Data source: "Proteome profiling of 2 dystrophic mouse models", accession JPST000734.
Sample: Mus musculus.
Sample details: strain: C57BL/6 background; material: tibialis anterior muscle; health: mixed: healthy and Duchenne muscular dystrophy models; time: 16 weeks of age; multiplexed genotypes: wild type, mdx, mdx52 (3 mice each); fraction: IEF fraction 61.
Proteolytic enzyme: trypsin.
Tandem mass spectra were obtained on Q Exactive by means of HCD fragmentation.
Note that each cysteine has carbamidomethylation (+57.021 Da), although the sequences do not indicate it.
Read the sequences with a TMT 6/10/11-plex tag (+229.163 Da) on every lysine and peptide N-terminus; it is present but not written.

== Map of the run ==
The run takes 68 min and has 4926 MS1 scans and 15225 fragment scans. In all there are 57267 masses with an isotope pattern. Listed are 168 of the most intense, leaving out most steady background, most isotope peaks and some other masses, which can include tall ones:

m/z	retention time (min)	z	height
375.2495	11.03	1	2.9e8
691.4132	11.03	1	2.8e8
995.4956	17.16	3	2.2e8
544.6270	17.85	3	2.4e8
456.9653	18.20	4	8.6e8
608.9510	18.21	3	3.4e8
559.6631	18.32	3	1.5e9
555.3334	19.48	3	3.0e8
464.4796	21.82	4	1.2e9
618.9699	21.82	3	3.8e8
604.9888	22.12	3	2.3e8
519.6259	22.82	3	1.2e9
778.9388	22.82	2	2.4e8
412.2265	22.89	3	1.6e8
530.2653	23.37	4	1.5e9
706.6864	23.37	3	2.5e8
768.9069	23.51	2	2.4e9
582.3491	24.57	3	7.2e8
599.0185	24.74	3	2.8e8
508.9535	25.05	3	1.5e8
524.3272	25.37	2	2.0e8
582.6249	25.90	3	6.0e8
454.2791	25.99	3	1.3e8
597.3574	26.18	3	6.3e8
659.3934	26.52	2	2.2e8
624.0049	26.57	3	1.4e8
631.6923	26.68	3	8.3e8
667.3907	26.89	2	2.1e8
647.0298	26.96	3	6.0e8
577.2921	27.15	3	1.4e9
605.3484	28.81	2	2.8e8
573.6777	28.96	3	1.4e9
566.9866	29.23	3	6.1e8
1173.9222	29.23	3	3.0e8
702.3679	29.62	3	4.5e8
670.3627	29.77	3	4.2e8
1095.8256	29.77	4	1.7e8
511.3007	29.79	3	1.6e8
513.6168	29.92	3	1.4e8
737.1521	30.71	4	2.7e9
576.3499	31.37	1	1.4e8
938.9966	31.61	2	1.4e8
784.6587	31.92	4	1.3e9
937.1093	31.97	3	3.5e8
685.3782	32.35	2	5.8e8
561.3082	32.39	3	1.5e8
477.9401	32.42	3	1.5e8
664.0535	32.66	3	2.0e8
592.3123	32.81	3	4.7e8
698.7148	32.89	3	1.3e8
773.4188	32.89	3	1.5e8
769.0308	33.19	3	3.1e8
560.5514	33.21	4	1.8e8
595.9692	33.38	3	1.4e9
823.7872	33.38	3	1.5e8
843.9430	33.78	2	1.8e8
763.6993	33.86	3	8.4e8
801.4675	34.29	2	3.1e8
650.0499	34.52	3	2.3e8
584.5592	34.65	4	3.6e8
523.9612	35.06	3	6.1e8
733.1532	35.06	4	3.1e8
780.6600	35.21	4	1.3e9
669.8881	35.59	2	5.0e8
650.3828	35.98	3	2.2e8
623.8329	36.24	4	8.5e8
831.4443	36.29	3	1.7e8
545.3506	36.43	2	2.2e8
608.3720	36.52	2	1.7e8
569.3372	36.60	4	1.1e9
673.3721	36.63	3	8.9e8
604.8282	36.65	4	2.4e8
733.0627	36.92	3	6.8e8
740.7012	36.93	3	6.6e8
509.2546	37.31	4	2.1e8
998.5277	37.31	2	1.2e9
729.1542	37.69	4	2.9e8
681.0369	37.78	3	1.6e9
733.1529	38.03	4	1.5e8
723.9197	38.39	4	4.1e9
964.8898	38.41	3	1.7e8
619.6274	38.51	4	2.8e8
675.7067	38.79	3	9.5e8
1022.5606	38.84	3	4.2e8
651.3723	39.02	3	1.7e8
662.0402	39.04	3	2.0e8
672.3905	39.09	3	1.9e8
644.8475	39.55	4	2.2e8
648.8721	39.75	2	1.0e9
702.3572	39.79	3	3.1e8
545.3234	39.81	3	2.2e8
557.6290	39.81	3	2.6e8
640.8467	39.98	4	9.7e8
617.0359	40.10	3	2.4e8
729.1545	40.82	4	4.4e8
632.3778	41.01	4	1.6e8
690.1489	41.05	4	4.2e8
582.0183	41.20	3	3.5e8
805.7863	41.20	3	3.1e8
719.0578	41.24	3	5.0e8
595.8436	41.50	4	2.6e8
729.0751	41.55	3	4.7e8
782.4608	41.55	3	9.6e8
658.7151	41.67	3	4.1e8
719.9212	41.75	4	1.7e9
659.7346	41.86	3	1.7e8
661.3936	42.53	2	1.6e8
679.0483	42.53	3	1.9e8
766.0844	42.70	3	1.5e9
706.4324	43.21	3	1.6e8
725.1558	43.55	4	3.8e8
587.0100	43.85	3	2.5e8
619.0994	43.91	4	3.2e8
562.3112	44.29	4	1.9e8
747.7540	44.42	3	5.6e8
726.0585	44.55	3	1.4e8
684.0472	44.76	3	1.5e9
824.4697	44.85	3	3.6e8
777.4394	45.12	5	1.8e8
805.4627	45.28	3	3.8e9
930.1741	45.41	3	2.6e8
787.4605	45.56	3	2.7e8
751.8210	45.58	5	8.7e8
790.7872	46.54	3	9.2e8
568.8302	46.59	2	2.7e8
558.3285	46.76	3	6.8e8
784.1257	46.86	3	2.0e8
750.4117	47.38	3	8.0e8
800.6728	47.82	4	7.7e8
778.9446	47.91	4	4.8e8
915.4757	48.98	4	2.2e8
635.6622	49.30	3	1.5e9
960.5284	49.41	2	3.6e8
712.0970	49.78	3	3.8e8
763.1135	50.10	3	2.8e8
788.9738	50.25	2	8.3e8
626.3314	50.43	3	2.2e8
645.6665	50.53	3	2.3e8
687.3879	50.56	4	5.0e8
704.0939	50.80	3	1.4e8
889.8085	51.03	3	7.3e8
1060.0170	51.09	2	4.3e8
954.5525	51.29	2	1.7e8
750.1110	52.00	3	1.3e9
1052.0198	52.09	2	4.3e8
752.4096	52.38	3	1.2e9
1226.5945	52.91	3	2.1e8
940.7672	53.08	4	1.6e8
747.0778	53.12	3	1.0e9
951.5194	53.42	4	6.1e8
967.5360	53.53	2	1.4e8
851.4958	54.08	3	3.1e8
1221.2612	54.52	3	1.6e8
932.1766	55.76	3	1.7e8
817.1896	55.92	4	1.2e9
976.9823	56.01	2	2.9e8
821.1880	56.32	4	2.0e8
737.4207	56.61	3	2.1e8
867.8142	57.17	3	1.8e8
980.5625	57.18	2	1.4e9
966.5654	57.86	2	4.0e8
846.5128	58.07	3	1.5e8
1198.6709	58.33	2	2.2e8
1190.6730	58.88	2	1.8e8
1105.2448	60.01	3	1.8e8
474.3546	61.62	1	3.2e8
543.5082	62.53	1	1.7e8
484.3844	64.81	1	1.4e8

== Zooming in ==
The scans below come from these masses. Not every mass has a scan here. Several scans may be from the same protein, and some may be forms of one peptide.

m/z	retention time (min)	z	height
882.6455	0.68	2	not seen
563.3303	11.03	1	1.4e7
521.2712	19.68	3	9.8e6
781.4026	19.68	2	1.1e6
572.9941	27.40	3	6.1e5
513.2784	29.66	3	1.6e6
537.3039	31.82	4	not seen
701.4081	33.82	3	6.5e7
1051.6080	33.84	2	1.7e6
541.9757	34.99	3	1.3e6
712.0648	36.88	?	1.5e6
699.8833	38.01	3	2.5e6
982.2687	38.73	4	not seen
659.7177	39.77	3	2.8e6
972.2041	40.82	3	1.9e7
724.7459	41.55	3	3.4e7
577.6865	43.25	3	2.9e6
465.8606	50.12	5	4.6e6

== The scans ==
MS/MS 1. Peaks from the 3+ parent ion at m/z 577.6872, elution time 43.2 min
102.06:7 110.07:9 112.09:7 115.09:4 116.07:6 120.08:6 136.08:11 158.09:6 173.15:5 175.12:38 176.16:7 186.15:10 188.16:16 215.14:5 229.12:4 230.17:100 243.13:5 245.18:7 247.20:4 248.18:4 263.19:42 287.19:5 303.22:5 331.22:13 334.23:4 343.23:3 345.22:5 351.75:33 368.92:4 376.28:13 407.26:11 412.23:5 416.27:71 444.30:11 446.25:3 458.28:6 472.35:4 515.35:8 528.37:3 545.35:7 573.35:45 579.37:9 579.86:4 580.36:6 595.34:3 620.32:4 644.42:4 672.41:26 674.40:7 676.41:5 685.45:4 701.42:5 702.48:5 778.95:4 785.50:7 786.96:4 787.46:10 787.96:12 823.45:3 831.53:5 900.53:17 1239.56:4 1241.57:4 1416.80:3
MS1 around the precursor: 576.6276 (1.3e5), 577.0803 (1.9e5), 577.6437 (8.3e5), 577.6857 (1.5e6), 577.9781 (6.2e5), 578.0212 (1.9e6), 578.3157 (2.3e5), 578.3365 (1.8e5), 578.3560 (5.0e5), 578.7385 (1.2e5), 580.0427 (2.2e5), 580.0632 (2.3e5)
Labelled peaks:
* 230.17 = tag ion
* 416.27 = y5++
* 573.35 = b3
* 175.12 = y1
* 351.75 = y4++
* 672.41 = b4
* 900.53 = b6
* 331.22 = b1
* 444.30 = b2
* 407.26 = y5-H2O++
* 515.35 = y2-NH3
* 785.50 = b5
* 545.35 = a3
* 102.06 = imm(E)
* 112.09 = imm(R-NH3)
* 158.09 = y1-NH3
* 580.36 = y8++ iso1
* 303.22 = a1
* 243.13 = internal LE
* 215.14 = internal LE-CO
* 702.48 = y4
* 831.53 = y5
* 579.86 = y8++
* 229.12 = internal EV
* 685.45 = y4-NH3
* 644.42 = a4
* 343.23 = y4-NH3++
* 528.37 = internal GLK
Plausible peptides:
* TLEVIDEGLKR (0.99)

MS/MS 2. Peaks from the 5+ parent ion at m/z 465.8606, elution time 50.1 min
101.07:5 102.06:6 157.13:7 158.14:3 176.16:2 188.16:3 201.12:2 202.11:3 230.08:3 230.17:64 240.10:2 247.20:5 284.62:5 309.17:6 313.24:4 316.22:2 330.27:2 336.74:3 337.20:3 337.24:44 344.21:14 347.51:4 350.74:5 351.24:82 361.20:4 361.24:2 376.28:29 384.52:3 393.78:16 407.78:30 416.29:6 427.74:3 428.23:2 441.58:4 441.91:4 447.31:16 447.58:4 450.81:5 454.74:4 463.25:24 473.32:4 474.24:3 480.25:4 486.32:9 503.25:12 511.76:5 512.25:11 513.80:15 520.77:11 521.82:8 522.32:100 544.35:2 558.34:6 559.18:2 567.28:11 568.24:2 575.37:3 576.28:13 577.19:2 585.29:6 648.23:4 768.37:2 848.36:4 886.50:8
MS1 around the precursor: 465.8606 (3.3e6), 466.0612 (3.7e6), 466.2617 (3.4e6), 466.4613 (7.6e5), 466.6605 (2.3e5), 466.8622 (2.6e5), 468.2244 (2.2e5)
Labelled peaks: -
Plausible peptides: no peptide assigned

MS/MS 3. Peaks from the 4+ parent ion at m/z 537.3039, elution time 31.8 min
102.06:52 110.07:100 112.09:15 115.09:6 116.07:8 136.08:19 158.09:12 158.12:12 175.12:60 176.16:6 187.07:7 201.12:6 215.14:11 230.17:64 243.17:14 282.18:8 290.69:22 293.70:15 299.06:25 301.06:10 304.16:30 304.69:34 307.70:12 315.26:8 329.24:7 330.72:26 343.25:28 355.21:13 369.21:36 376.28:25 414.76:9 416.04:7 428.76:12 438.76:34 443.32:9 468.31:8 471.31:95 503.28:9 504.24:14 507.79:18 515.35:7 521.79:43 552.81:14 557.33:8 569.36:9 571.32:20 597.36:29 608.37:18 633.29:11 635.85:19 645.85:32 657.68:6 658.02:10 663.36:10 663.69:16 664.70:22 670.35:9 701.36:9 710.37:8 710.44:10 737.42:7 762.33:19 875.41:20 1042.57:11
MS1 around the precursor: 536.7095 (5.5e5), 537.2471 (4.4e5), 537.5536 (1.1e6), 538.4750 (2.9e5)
Labelled peaks:
* 230.17 = tag ion
* 175.12 = y1
* 102.06 = imm(E)
* 521.79 = b7++
* 438.76 = y5++
* 645.85 = y9++
* 597.36 = b3-NH3
* 330.72 = y3++
* 571.32 = b8++
* 635.85 = b9++
* 112.09 = imm(R-NH3)
* 552.81 = y7++
* 243.17 = b2++
* 158.09 = y1-NH3
* 307.70 = b3++
* 428.76 = b5++
* 1042.57 = b7
* 710.44 = b4-NH3
* 701.36 = y10-H2O++
* 503.28 = y6++
* 670.35 = b10-H2O++
* 710.37 = y10++
* 468.31 = b2-NH3
* 515.35 = y2-NH3
* 329.24 = b1
Plausible peptides:
* VRELEGEVESEQKR (0.99)

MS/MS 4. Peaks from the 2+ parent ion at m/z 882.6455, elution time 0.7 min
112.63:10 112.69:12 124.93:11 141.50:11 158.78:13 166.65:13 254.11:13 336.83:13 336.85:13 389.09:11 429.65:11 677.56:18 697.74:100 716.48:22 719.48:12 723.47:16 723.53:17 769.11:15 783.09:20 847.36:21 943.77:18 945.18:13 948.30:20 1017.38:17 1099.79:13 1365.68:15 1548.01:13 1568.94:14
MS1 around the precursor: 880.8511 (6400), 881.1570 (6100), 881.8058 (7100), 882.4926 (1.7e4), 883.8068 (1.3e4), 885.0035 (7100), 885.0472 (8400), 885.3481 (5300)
Labelled peaks: -
Plausible peptides: unknown

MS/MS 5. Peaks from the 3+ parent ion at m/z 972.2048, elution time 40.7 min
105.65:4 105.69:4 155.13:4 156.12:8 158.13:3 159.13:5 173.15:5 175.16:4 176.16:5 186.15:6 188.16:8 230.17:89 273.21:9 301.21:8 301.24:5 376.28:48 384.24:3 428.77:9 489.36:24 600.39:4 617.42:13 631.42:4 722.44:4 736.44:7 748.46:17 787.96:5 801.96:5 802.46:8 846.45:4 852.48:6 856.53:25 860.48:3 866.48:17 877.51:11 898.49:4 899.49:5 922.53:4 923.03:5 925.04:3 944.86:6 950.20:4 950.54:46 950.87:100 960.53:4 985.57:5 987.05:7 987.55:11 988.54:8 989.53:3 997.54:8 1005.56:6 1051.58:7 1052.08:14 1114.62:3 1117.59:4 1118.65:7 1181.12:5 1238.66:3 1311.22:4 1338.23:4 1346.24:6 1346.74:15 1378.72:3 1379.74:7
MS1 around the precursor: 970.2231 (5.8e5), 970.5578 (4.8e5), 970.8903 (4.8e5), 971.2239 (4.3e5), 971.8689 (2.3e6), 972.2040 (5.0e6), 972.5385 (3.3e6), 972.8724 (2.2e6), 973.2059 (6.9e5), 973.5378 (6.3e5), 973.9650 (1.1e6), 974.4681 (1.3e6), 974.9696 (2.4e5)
Labelled peaks:
* 950.87 = precursor-CH4SO+++ iso1
* 230.17 = tag ion
* 376.28 = y1
* 950.54 = precursor-CH4SO+++
* 856.53 = b4-CH4SO
* 489.36 = y2
* 748.46 = y4
* 617.42 = y3
* 877.51 = y5
* 987.55 = y6-H2O
* 273.21 = a1
* 301.21 = b1
* 997.54 = y12++
* 988.54 = y6-NH3
* 1379.74 = y9 iso1
* 1118.65 = y7
* 1005.56 = y6
* 985.57 = b5-CH4SO
* 600.39 = y3-NH3
* 898.49 = b9++
* 1114.62 = b6-CH4SO
* 1378.72 = y9
* 384.24 = b2-CH4SO
* 860.48 = y5-NH3
Plausible peptides:
* AM[Oxidation]KDEEKMELQEMQLK at M+1 (0.90)

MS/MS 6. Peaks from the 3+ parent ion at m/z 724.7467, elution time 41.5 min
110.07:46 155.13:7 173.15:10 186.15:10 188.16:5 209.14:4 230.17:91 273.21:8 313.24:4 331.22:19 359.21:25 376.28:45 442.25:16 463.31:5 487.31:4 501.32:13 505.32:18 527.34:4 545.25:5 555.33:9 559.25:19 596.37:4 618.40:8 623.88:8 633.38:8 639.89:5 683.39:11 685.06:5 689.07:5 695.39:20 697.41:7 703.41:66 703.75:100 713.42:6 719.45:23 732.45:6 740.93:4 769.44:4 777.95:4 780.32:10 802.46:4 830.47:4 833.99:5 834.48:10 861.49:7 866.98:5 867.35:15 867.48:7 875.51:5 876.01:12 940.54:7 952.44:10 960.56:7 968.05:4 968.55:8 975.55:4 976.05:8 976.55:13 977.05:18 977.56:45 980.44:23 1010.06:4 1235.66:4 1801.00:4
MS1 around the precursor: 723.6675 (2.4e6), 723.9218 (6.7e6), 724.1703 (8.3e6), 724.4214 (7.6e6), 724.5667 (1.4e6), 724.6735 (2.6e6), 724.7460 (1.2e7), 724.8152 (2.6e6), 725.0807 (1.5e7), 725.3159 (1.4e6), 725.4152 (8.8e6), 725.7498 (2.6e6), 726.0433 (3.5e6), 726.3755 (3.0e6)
Labelled peaks:
* 703.75 = precursor-CH4SO+++ iso1
* 230.17 = tag ion
* 703.41 = precursor-CH4SO+++
* 376.28 = y1
* 359.21 = b1
* 719.45 = y4
* 331.22 = a1
* 505.32 = y2
* 442.25 = b2-CH4SO
* 683.39 = b4-CH4SO
* 834.48 = y5
* 555.33 = b3-CH4SO
* 618.40 = y3
* 713.42 = y8++
* 639.89 = y7++
* 833.99 = y10++
* 487.31 = y2-H2O
* 830.47 = b5-CH4SO
* 596.37 = y6++
Plausible peptides:
* EM[Oxidation]IQFSKDTLEK (0.99)

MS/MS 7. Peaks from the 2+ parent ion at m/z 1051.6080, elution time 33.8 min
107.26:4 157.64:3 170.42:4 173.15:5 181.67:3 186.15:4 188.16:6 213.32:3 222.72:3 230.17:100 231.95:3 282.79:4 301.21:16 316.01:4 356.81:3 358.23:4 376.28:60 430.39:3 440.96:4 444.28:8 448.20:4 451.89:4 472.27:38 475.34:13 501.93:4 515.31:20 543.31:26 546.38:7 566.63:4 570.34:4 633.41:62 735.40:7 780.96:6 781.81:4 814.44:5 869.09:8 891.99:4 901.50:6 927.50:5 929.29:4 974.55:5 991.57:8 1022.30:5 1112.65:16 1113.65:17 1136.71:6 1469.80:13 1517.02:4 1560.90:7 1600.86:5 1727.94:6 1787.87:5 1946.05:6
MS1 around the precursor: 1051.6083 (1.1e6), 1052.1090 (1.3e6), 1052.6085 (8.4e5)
Labelled peaks:
* 230.17 = tag ion
* 633.41 = y4
* 376.28 = y1
* 472.27 = b3
* 543.31 = b4
* 515.31 = a4
* 1113.65 = b7 iso1
* 1112.65 = b7
* 301.21 = b1
* 475.34 = y2
* 1469.80 = b10
* 444.28 = a3
* 735.40 = b10++
* 546.38 = y3
* 901.50 = y13++
* 1727.94 = y12-NH3
* 927.50 = internal PKDEID
* 814.44 = b12++
* 358.23 = b2
* 570.34 = internal PKD
Plausible peptides:
* AGNAPKDEIDSAVK (0.99)

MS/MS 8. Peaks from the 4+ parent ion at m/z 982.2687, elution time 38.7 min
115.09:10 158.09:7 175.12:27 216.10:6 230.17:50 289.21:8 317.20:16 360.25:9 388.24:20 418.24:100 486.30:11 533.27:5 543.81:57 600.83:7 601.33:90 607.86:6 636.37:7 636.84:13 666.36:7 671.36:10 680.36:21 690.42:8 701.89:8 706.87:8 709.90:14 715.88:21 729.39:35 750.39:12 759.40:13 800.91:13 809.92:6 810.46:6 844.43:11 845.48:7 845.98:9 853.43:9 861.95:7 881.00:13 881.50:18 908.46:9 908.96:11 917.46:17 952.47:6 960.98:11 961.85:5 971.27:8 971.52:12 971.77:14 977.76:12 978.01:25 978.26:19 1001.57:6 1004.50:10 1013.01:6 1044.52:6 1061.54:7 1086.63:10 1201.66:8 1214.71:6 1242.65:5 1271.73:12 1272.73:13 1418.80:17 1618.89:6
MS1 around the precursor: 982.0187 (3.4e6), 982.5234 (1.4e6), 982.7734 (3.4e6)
Labelled peaks:
* 418.24 = y4
* 601.33 = b7++
* 543.81 = b6++
* 230.17 = tag ion
* 729.39 = y7
* 175.12 = y1
* 715.88 = b10++
* 680.36 = b9++
* 388.24 = b2
* 881.50 = y16++ iso1
* 917.46 = b14++
* 1418.80 = y12
* 317.20 = b1
* 709.90 = y12++
* 759.40 = b11++
* 636.84 = b8++
* 800.91 = b12-H2O++
* 881.00 = y16++
* 1272.73 = y11 iso1
* 750.39 = b11-H2O++
* 1271.73 = y11
* 844.43 = b13-H2O++
* 908.96 = b14-H2O++ iso1
* 486.30 = b5++
* 960.98 = b15++
* 1004.50 = b16++
* 1086.63 = b6
* 671.36 = b9-H2O++
* 360.25 = a2
* 845.98 = y15++ iso1
* 853.43 = b13++
* 908.46 = b14-H2O++
* 706.87 = b10-H2O++
* 1201.66 = b7
* 289.21 = a1
* 636.37 = y11++
* 845.48 = y15++
* 158.09 = y1-NH3
* 952.47 = b15-NH3++
* 1214.71 = y10
* 607.86 = y10++
* 216.10 = internal SQ
* 809.92 = b12++
* 533.27 = y5
Plausible peptides:
* SAPKEDDASASTSQSSRAASIFGGAKPVDTAAR at M+2 (0.75)
* SAPKEDDASASTSQ[Deamidated]SSRAASIFGGAKPVDTAAR at M+1 (0.15)

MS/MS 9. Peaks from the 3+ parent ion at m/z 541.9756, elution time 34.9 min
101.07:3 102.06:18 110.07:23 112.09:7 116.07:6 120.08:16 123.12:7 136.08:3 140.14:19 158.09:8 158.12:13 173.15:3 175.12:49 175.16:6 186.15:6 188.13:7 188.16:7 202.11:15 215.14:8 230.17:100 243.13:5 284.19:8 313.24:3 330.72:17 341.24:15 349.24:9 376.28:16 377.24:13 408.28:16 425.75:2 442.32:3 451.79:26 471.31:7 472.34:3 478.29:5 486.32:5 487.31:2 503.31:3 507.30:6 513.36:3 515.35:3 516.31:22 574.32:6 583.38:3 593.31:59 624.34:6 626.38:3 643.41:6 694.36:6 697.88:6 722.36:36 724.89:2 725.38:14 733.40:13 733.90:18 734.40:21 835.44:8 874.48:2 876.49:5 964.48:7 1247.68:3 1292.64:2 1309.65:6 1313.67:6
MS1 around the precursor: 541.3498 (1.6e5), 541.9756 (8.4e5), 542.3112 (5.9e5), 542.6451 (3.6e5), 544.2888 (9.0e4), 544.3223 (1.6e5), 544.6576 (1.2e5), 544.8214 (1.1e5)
Labelled peaks:
* 230.17 = tag ion
* 593.31 = b3
* 175.12 = y1
* 722.36 = b4
* 451.79 = y5++
* 516.31 = y6++
* 102.06 = imm(E)
* 330.72 = y3++
* 120.08 = imm(F)
* 377.24 = b1
* 349.24 = a1
* 835.44 = b5
* 158.09 = y1-NH3
* 964.48 = b6
* 112.09 = imm(R-NH3)
* 694.36 = a4
* 507.30 = y6-H2O++
* 624.34 = y8++
* 643.41 = y3-NH3
* 478.29 = b2
* 515.35 = y2-NH3
* 101.07 = imm(Q)
* 1247.68 = y8
Plausible peptides:
* FTDELEQKR (0.99)

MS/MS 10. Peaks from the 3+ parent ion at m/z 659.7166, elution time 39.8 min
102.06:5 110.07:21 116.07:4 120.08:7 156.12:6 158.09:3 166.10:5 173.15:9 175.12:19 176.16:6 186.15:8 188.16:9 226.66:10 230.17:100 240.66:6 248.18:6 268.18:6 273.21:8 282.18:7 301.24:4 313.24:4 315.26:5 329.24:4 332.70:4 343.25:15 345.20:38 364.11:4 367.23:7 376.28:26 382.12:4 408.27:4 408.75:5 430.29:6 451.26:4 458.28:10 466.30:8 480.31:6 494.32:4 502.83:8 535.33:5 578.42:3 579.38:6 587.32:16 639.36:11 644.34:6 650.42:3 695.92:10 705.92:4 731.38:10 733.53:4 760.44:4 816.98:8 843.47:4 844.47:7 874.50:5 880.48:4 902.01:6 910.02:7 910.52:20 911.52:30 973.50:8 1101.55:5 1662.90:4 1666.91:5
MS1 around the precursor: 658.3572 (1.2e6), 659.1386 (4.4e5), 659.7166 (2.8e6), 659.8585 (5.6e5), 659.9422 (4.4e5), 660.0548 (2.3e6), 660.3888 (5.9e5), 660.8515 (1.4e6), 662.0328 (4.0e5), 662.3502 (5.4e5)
Labelled peaks:
* 230.17 = tag ion
* 376.28 = y1
* 110.07 = imm(H)
* 343.25 = b1
* 502.83 = b7++
* 120.08 = imm(F)
* 480.31 = b2
* 240.66 = b2++
* 579.38 = b3
* 315.26 = a1
* 102.06 = imm(E)
* 1101.55 = y7
* 494.32 = b7-NH3++
* 650.42 = b4
Plausible peptides:
* LHVAIIQM[Oxidation]SSFEK (0.99)

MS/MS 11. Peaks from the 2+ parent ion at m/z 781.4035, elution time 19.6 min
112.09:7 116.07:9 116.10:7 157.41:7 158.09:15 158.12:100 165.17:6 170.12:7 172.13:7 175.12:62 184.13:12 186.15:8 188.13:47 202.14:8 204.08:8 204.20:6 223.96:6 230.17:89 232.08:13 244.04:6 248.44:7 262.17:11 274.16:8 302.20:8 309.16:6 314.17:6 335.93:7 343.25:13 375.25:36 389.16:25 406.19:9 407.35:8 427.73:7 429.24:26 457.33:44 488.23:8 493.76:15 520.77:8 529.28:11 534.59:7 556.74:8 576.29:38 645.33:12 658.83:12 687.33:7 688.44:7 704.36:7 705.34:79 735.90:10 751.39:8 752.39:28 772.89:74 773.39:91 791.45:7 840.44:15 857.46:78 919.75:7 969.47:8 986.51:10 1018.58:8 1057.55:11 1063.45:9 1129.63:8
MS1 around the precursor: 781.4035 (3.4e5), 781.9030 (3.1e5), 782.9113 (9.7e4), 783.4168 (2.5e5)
Labelled peaks:
* 773.39 = precursor-NH3++ iso1
* 230.17 = tag ion
* 705.34 = y6
* 857.46 = b6
* 772.89 = precursor-NH3++
* 175.12 = y1
* 576.29 = y5
* 429.24 = b6++
* 389.16 = y3-NH3
* 840.44 = b6-NH3
* 158.09 = y1-NH3
* 493.76 = b7++
* 343.25 = b1
* 232.08 = internal CA
* 658.83 = b10++
* 1057.55 = b8
* 529.28 = b8++
* 986.51 = b7
* 1063.45 = y10
* 406.19 = y3
* 520.77 = b8-NH3++
* 204.08 = internal CA-CO
* 488.23 = y4-NH3
* 687.33 = y6-H2O
* 112.09 = imm(R-NH3)
Plausible peptides:
* LRGGEDEAVCAR (0.99)

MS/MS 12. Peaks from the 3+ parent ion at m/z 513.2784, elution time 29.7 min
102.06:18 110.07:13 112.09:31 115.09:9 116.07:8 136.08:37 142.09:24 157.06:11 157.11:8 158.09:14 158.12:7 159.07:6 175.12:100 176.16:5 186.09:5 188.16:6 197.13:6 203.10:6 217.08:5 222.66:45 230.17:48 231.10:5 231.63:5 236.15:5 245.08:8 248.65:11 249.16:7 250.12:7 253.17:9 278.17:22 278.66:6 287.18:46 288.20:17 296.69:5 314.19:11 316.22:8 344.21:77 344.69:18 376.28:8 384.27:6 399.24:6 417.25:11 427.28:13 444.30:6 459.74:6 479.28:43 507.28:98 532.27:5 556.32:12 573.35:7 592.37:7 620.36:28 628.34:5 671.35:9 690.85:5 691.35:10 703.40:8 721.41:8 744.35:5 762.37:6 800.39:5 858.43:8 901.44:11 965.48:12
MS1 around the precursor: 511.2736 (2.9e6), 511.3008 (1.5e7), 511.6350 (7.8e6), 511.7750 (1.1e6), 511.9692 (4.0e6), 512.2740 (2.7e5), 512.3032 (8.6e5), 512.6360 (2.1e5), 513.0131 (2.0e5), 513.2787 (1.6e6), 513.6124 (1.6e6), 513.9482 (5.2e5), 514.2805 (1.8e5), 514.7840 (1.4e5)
Labelled peaks:
* 175.12 = y1
* 507.28 = b2
* 344.21 = b1
* 230.17 = tag ion
* 287.18 = y4++
* 222.66 = y3++
* 479.28 = a2
* 136.08 = imm(Y)
* 112.09 = imm(R-NH3)
* 620.36 = b3
* 278.17 = y4-H2O++
* 344.69 = y5++
* 102.06 = imm(E)
* 158.09 = y1-NH3
* 427.28 = y3-NH3
* 965.48 = b6
* 556.32 = y4-NH3
* 901.44 = y7-NH3
* 314.19 = y2-NH3
* 671.35 = y5-NH3
* 316.22 = a1
* 157.11 = y1-H2O
* 703.40 = b4-H2O
* 245.08 = internal ED
* 721.41 = b4
* 573.35 = y4
* 592.37 = a3
* 399.24 = internal ELR
* 278.66 = y4-NH3++
* 444.30 = y3
* 459.74 = y7++
* 203.10 = internal TE-CO
* 231.10 = internal TE
* 217.08 = internal ED-CO
* 800.39 = y6-NH3
Plausible peptides:
* NYITEDELRR (0.99)

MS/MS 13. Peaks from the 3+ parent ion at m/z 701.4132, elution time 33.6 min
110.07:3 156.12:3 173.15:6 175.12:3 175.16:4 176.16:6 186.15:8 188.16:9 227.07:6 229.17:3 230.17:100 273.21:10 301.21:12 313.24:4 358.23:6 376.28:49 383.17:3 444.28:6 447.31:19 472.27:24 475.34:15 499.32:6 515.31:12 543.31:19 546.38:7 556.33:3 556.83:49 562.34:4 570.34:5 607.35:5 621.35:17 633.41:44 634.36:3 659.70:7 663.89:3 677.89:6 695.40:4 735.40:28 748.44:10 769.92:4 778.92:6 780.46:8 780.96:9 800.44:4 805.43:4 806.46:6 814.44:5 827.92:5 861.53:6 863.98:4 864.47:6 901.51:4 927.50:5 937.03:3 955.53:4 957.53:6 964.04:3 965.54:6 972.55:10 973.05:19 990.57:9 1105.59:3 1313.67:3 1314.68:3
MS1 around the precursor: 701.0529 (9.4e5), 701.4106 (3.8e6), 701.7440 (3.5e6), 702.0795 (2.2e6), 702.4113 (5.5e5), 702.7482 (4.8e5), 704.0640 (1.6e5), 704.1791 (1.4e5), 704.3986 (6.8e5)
Same neutral mass as scan 7, at another charge and at about the same time. The peaks in common include that scan's b4, b10++, b12++, y1, y2, y3, y4 and y13++.
Labelled peaks:
* 230.17 = tag ion
* 556.83 = b7++
* 376.28 = y1
* 633.41 = y4
* 735.40 = b10++
* 472.27 = b3
* 543.31 = b4
* 621.35 = b8++
* 475.34 = y2
* 301.21 = b1
* 515.31 = a4
* 273.21 = a1
* 972.55 = y7-H2O
* 748.44 = y5
* 780.96 = y10++ iso1
* 990.57 = y7
* 780.46 = y10++
* 546.38 = y3
* 444.28 = a3
* 358.23 = b2
* 778.92 = b11++
* 861.53 = y6
* 864.47 = b13++ iso1
* 499.32 = b6++
* 677.89 = b9++
* 814.44 = b12++
* 927.50 = internal PKDEID
* 570.34 = internal PKD
* 695.40 = precursor-H2O+++
* 901.51 = y13++
* 805.43 = b12-H2O++
* 769.92 = b11-H2O++
* 863.98 = b13++
* 1105.59 = y8
Plausible peptides:
* AGNAPKDEIDSAVK (0.90)

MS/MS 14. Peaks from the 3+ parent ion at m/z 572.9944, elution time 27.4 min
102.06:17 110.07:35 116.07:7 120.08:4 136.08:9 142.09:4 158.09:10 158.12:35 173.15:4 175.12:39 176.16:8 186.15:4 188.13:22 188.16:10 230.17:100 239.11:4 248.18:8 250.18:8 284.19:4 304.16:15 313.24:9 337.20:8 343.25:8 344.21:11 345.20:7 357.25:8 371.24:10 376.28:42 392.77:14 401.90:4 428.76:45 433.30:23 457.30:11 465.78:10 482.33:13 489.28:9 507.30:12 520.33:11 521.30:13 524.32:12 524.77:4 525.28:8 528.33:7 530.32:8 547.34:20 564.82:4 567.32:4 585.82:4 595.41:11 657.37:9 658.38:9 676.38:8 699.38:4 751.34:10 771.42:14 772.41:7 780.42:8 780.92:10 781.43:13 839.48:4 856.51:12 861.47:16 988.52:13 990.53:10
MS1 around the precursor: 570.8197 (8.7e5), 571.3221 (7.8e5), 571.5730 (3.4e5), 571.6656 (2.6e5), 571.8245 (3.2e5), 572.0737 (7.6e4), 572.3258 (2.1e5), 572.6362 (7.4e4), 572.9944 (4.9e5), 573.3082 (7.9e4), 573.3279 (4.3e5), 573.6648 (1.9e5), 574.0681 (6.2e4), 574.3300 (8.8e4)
Labelled peaks:
* 230.17 = tag ion
* 428.76 = b5++
* 376.28 = y1
* 433.30 = y2
* 547.34 = y3
* 102.06 = imm(E)
* 861.47 = y6
* 482.33 = b2-NH3
* 521.30 = b7++
* 856.51 = b5
* 595.41 = b3-NH3
* 371.24 = b4++
* 658.38 = y4-H2O
* 343.25 = b1
* 676.38 = y4
* 250.18 = b2++
* 530.32 = y3-NH3
* 585.82 = b8++
* 839.48 = b5-NH3
* 567.32 = precursor-NH3+++
Plausible peptides:
* IRLEDGQENGK (0.99)

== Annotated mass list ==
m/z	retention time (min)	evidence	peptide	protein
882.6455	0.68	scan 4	unknown	-
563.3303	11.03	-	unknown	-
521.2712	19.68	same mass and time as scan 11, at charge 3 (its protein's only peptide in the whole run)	LRGGEDEAVCAR	Map1s (rests on one peptide)
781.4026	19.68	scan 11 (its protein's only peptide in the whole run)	LRGGEDEAVCAR	Map1s (rests on one peptide)
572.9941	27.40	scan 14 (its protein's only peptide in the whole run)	IRLEDGQENGK	Dus3l (rests on one peptide)
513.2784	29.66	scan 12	NYITEDELRR	Actn1
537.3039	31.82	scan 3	VRELEGEVESEQKR	Myh2
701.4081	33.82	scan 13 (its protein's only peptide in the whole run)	AGNAPKDEIDSAVK	Wars1 (rests on one peptide)
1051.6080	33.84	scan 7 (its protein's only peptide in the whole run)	AGNAPKDEIDSAVK	Wars1 (rests on one peptide)
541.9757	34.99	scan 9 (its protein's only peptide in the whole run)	FTDELEQKR	Trnau1ap (rests on one peptide)
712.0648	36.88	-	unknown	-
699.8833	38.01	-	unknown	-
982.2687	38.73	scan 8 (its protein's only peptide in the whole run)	SAPKEDDASASTSQSSRAASIFGGAKPVDTAAR at M+2 (uncertain)	Eif4b (rests on one peptide)
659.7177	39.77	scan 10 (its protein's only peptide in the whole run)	LHVAIIQM[Oxidation]SSFEK	Cyclic nucleotide-binding domain-containing protein (A0AAQ4VMQ6) (rests on one peptide)
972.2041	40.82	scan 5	AM[Oxidation]KDEEKMELQEMQLK at M+1	Tpm2
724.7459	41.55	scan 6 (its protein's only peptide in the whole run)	EM[Oxidation]IQFSKDTLEK	Smyd1 (rests on one peptide)
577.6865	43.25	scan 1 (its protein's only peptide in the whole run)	TLEVIDEGLKR	Mettl18 (rests on one peptide)
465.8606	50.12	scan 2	unknown	-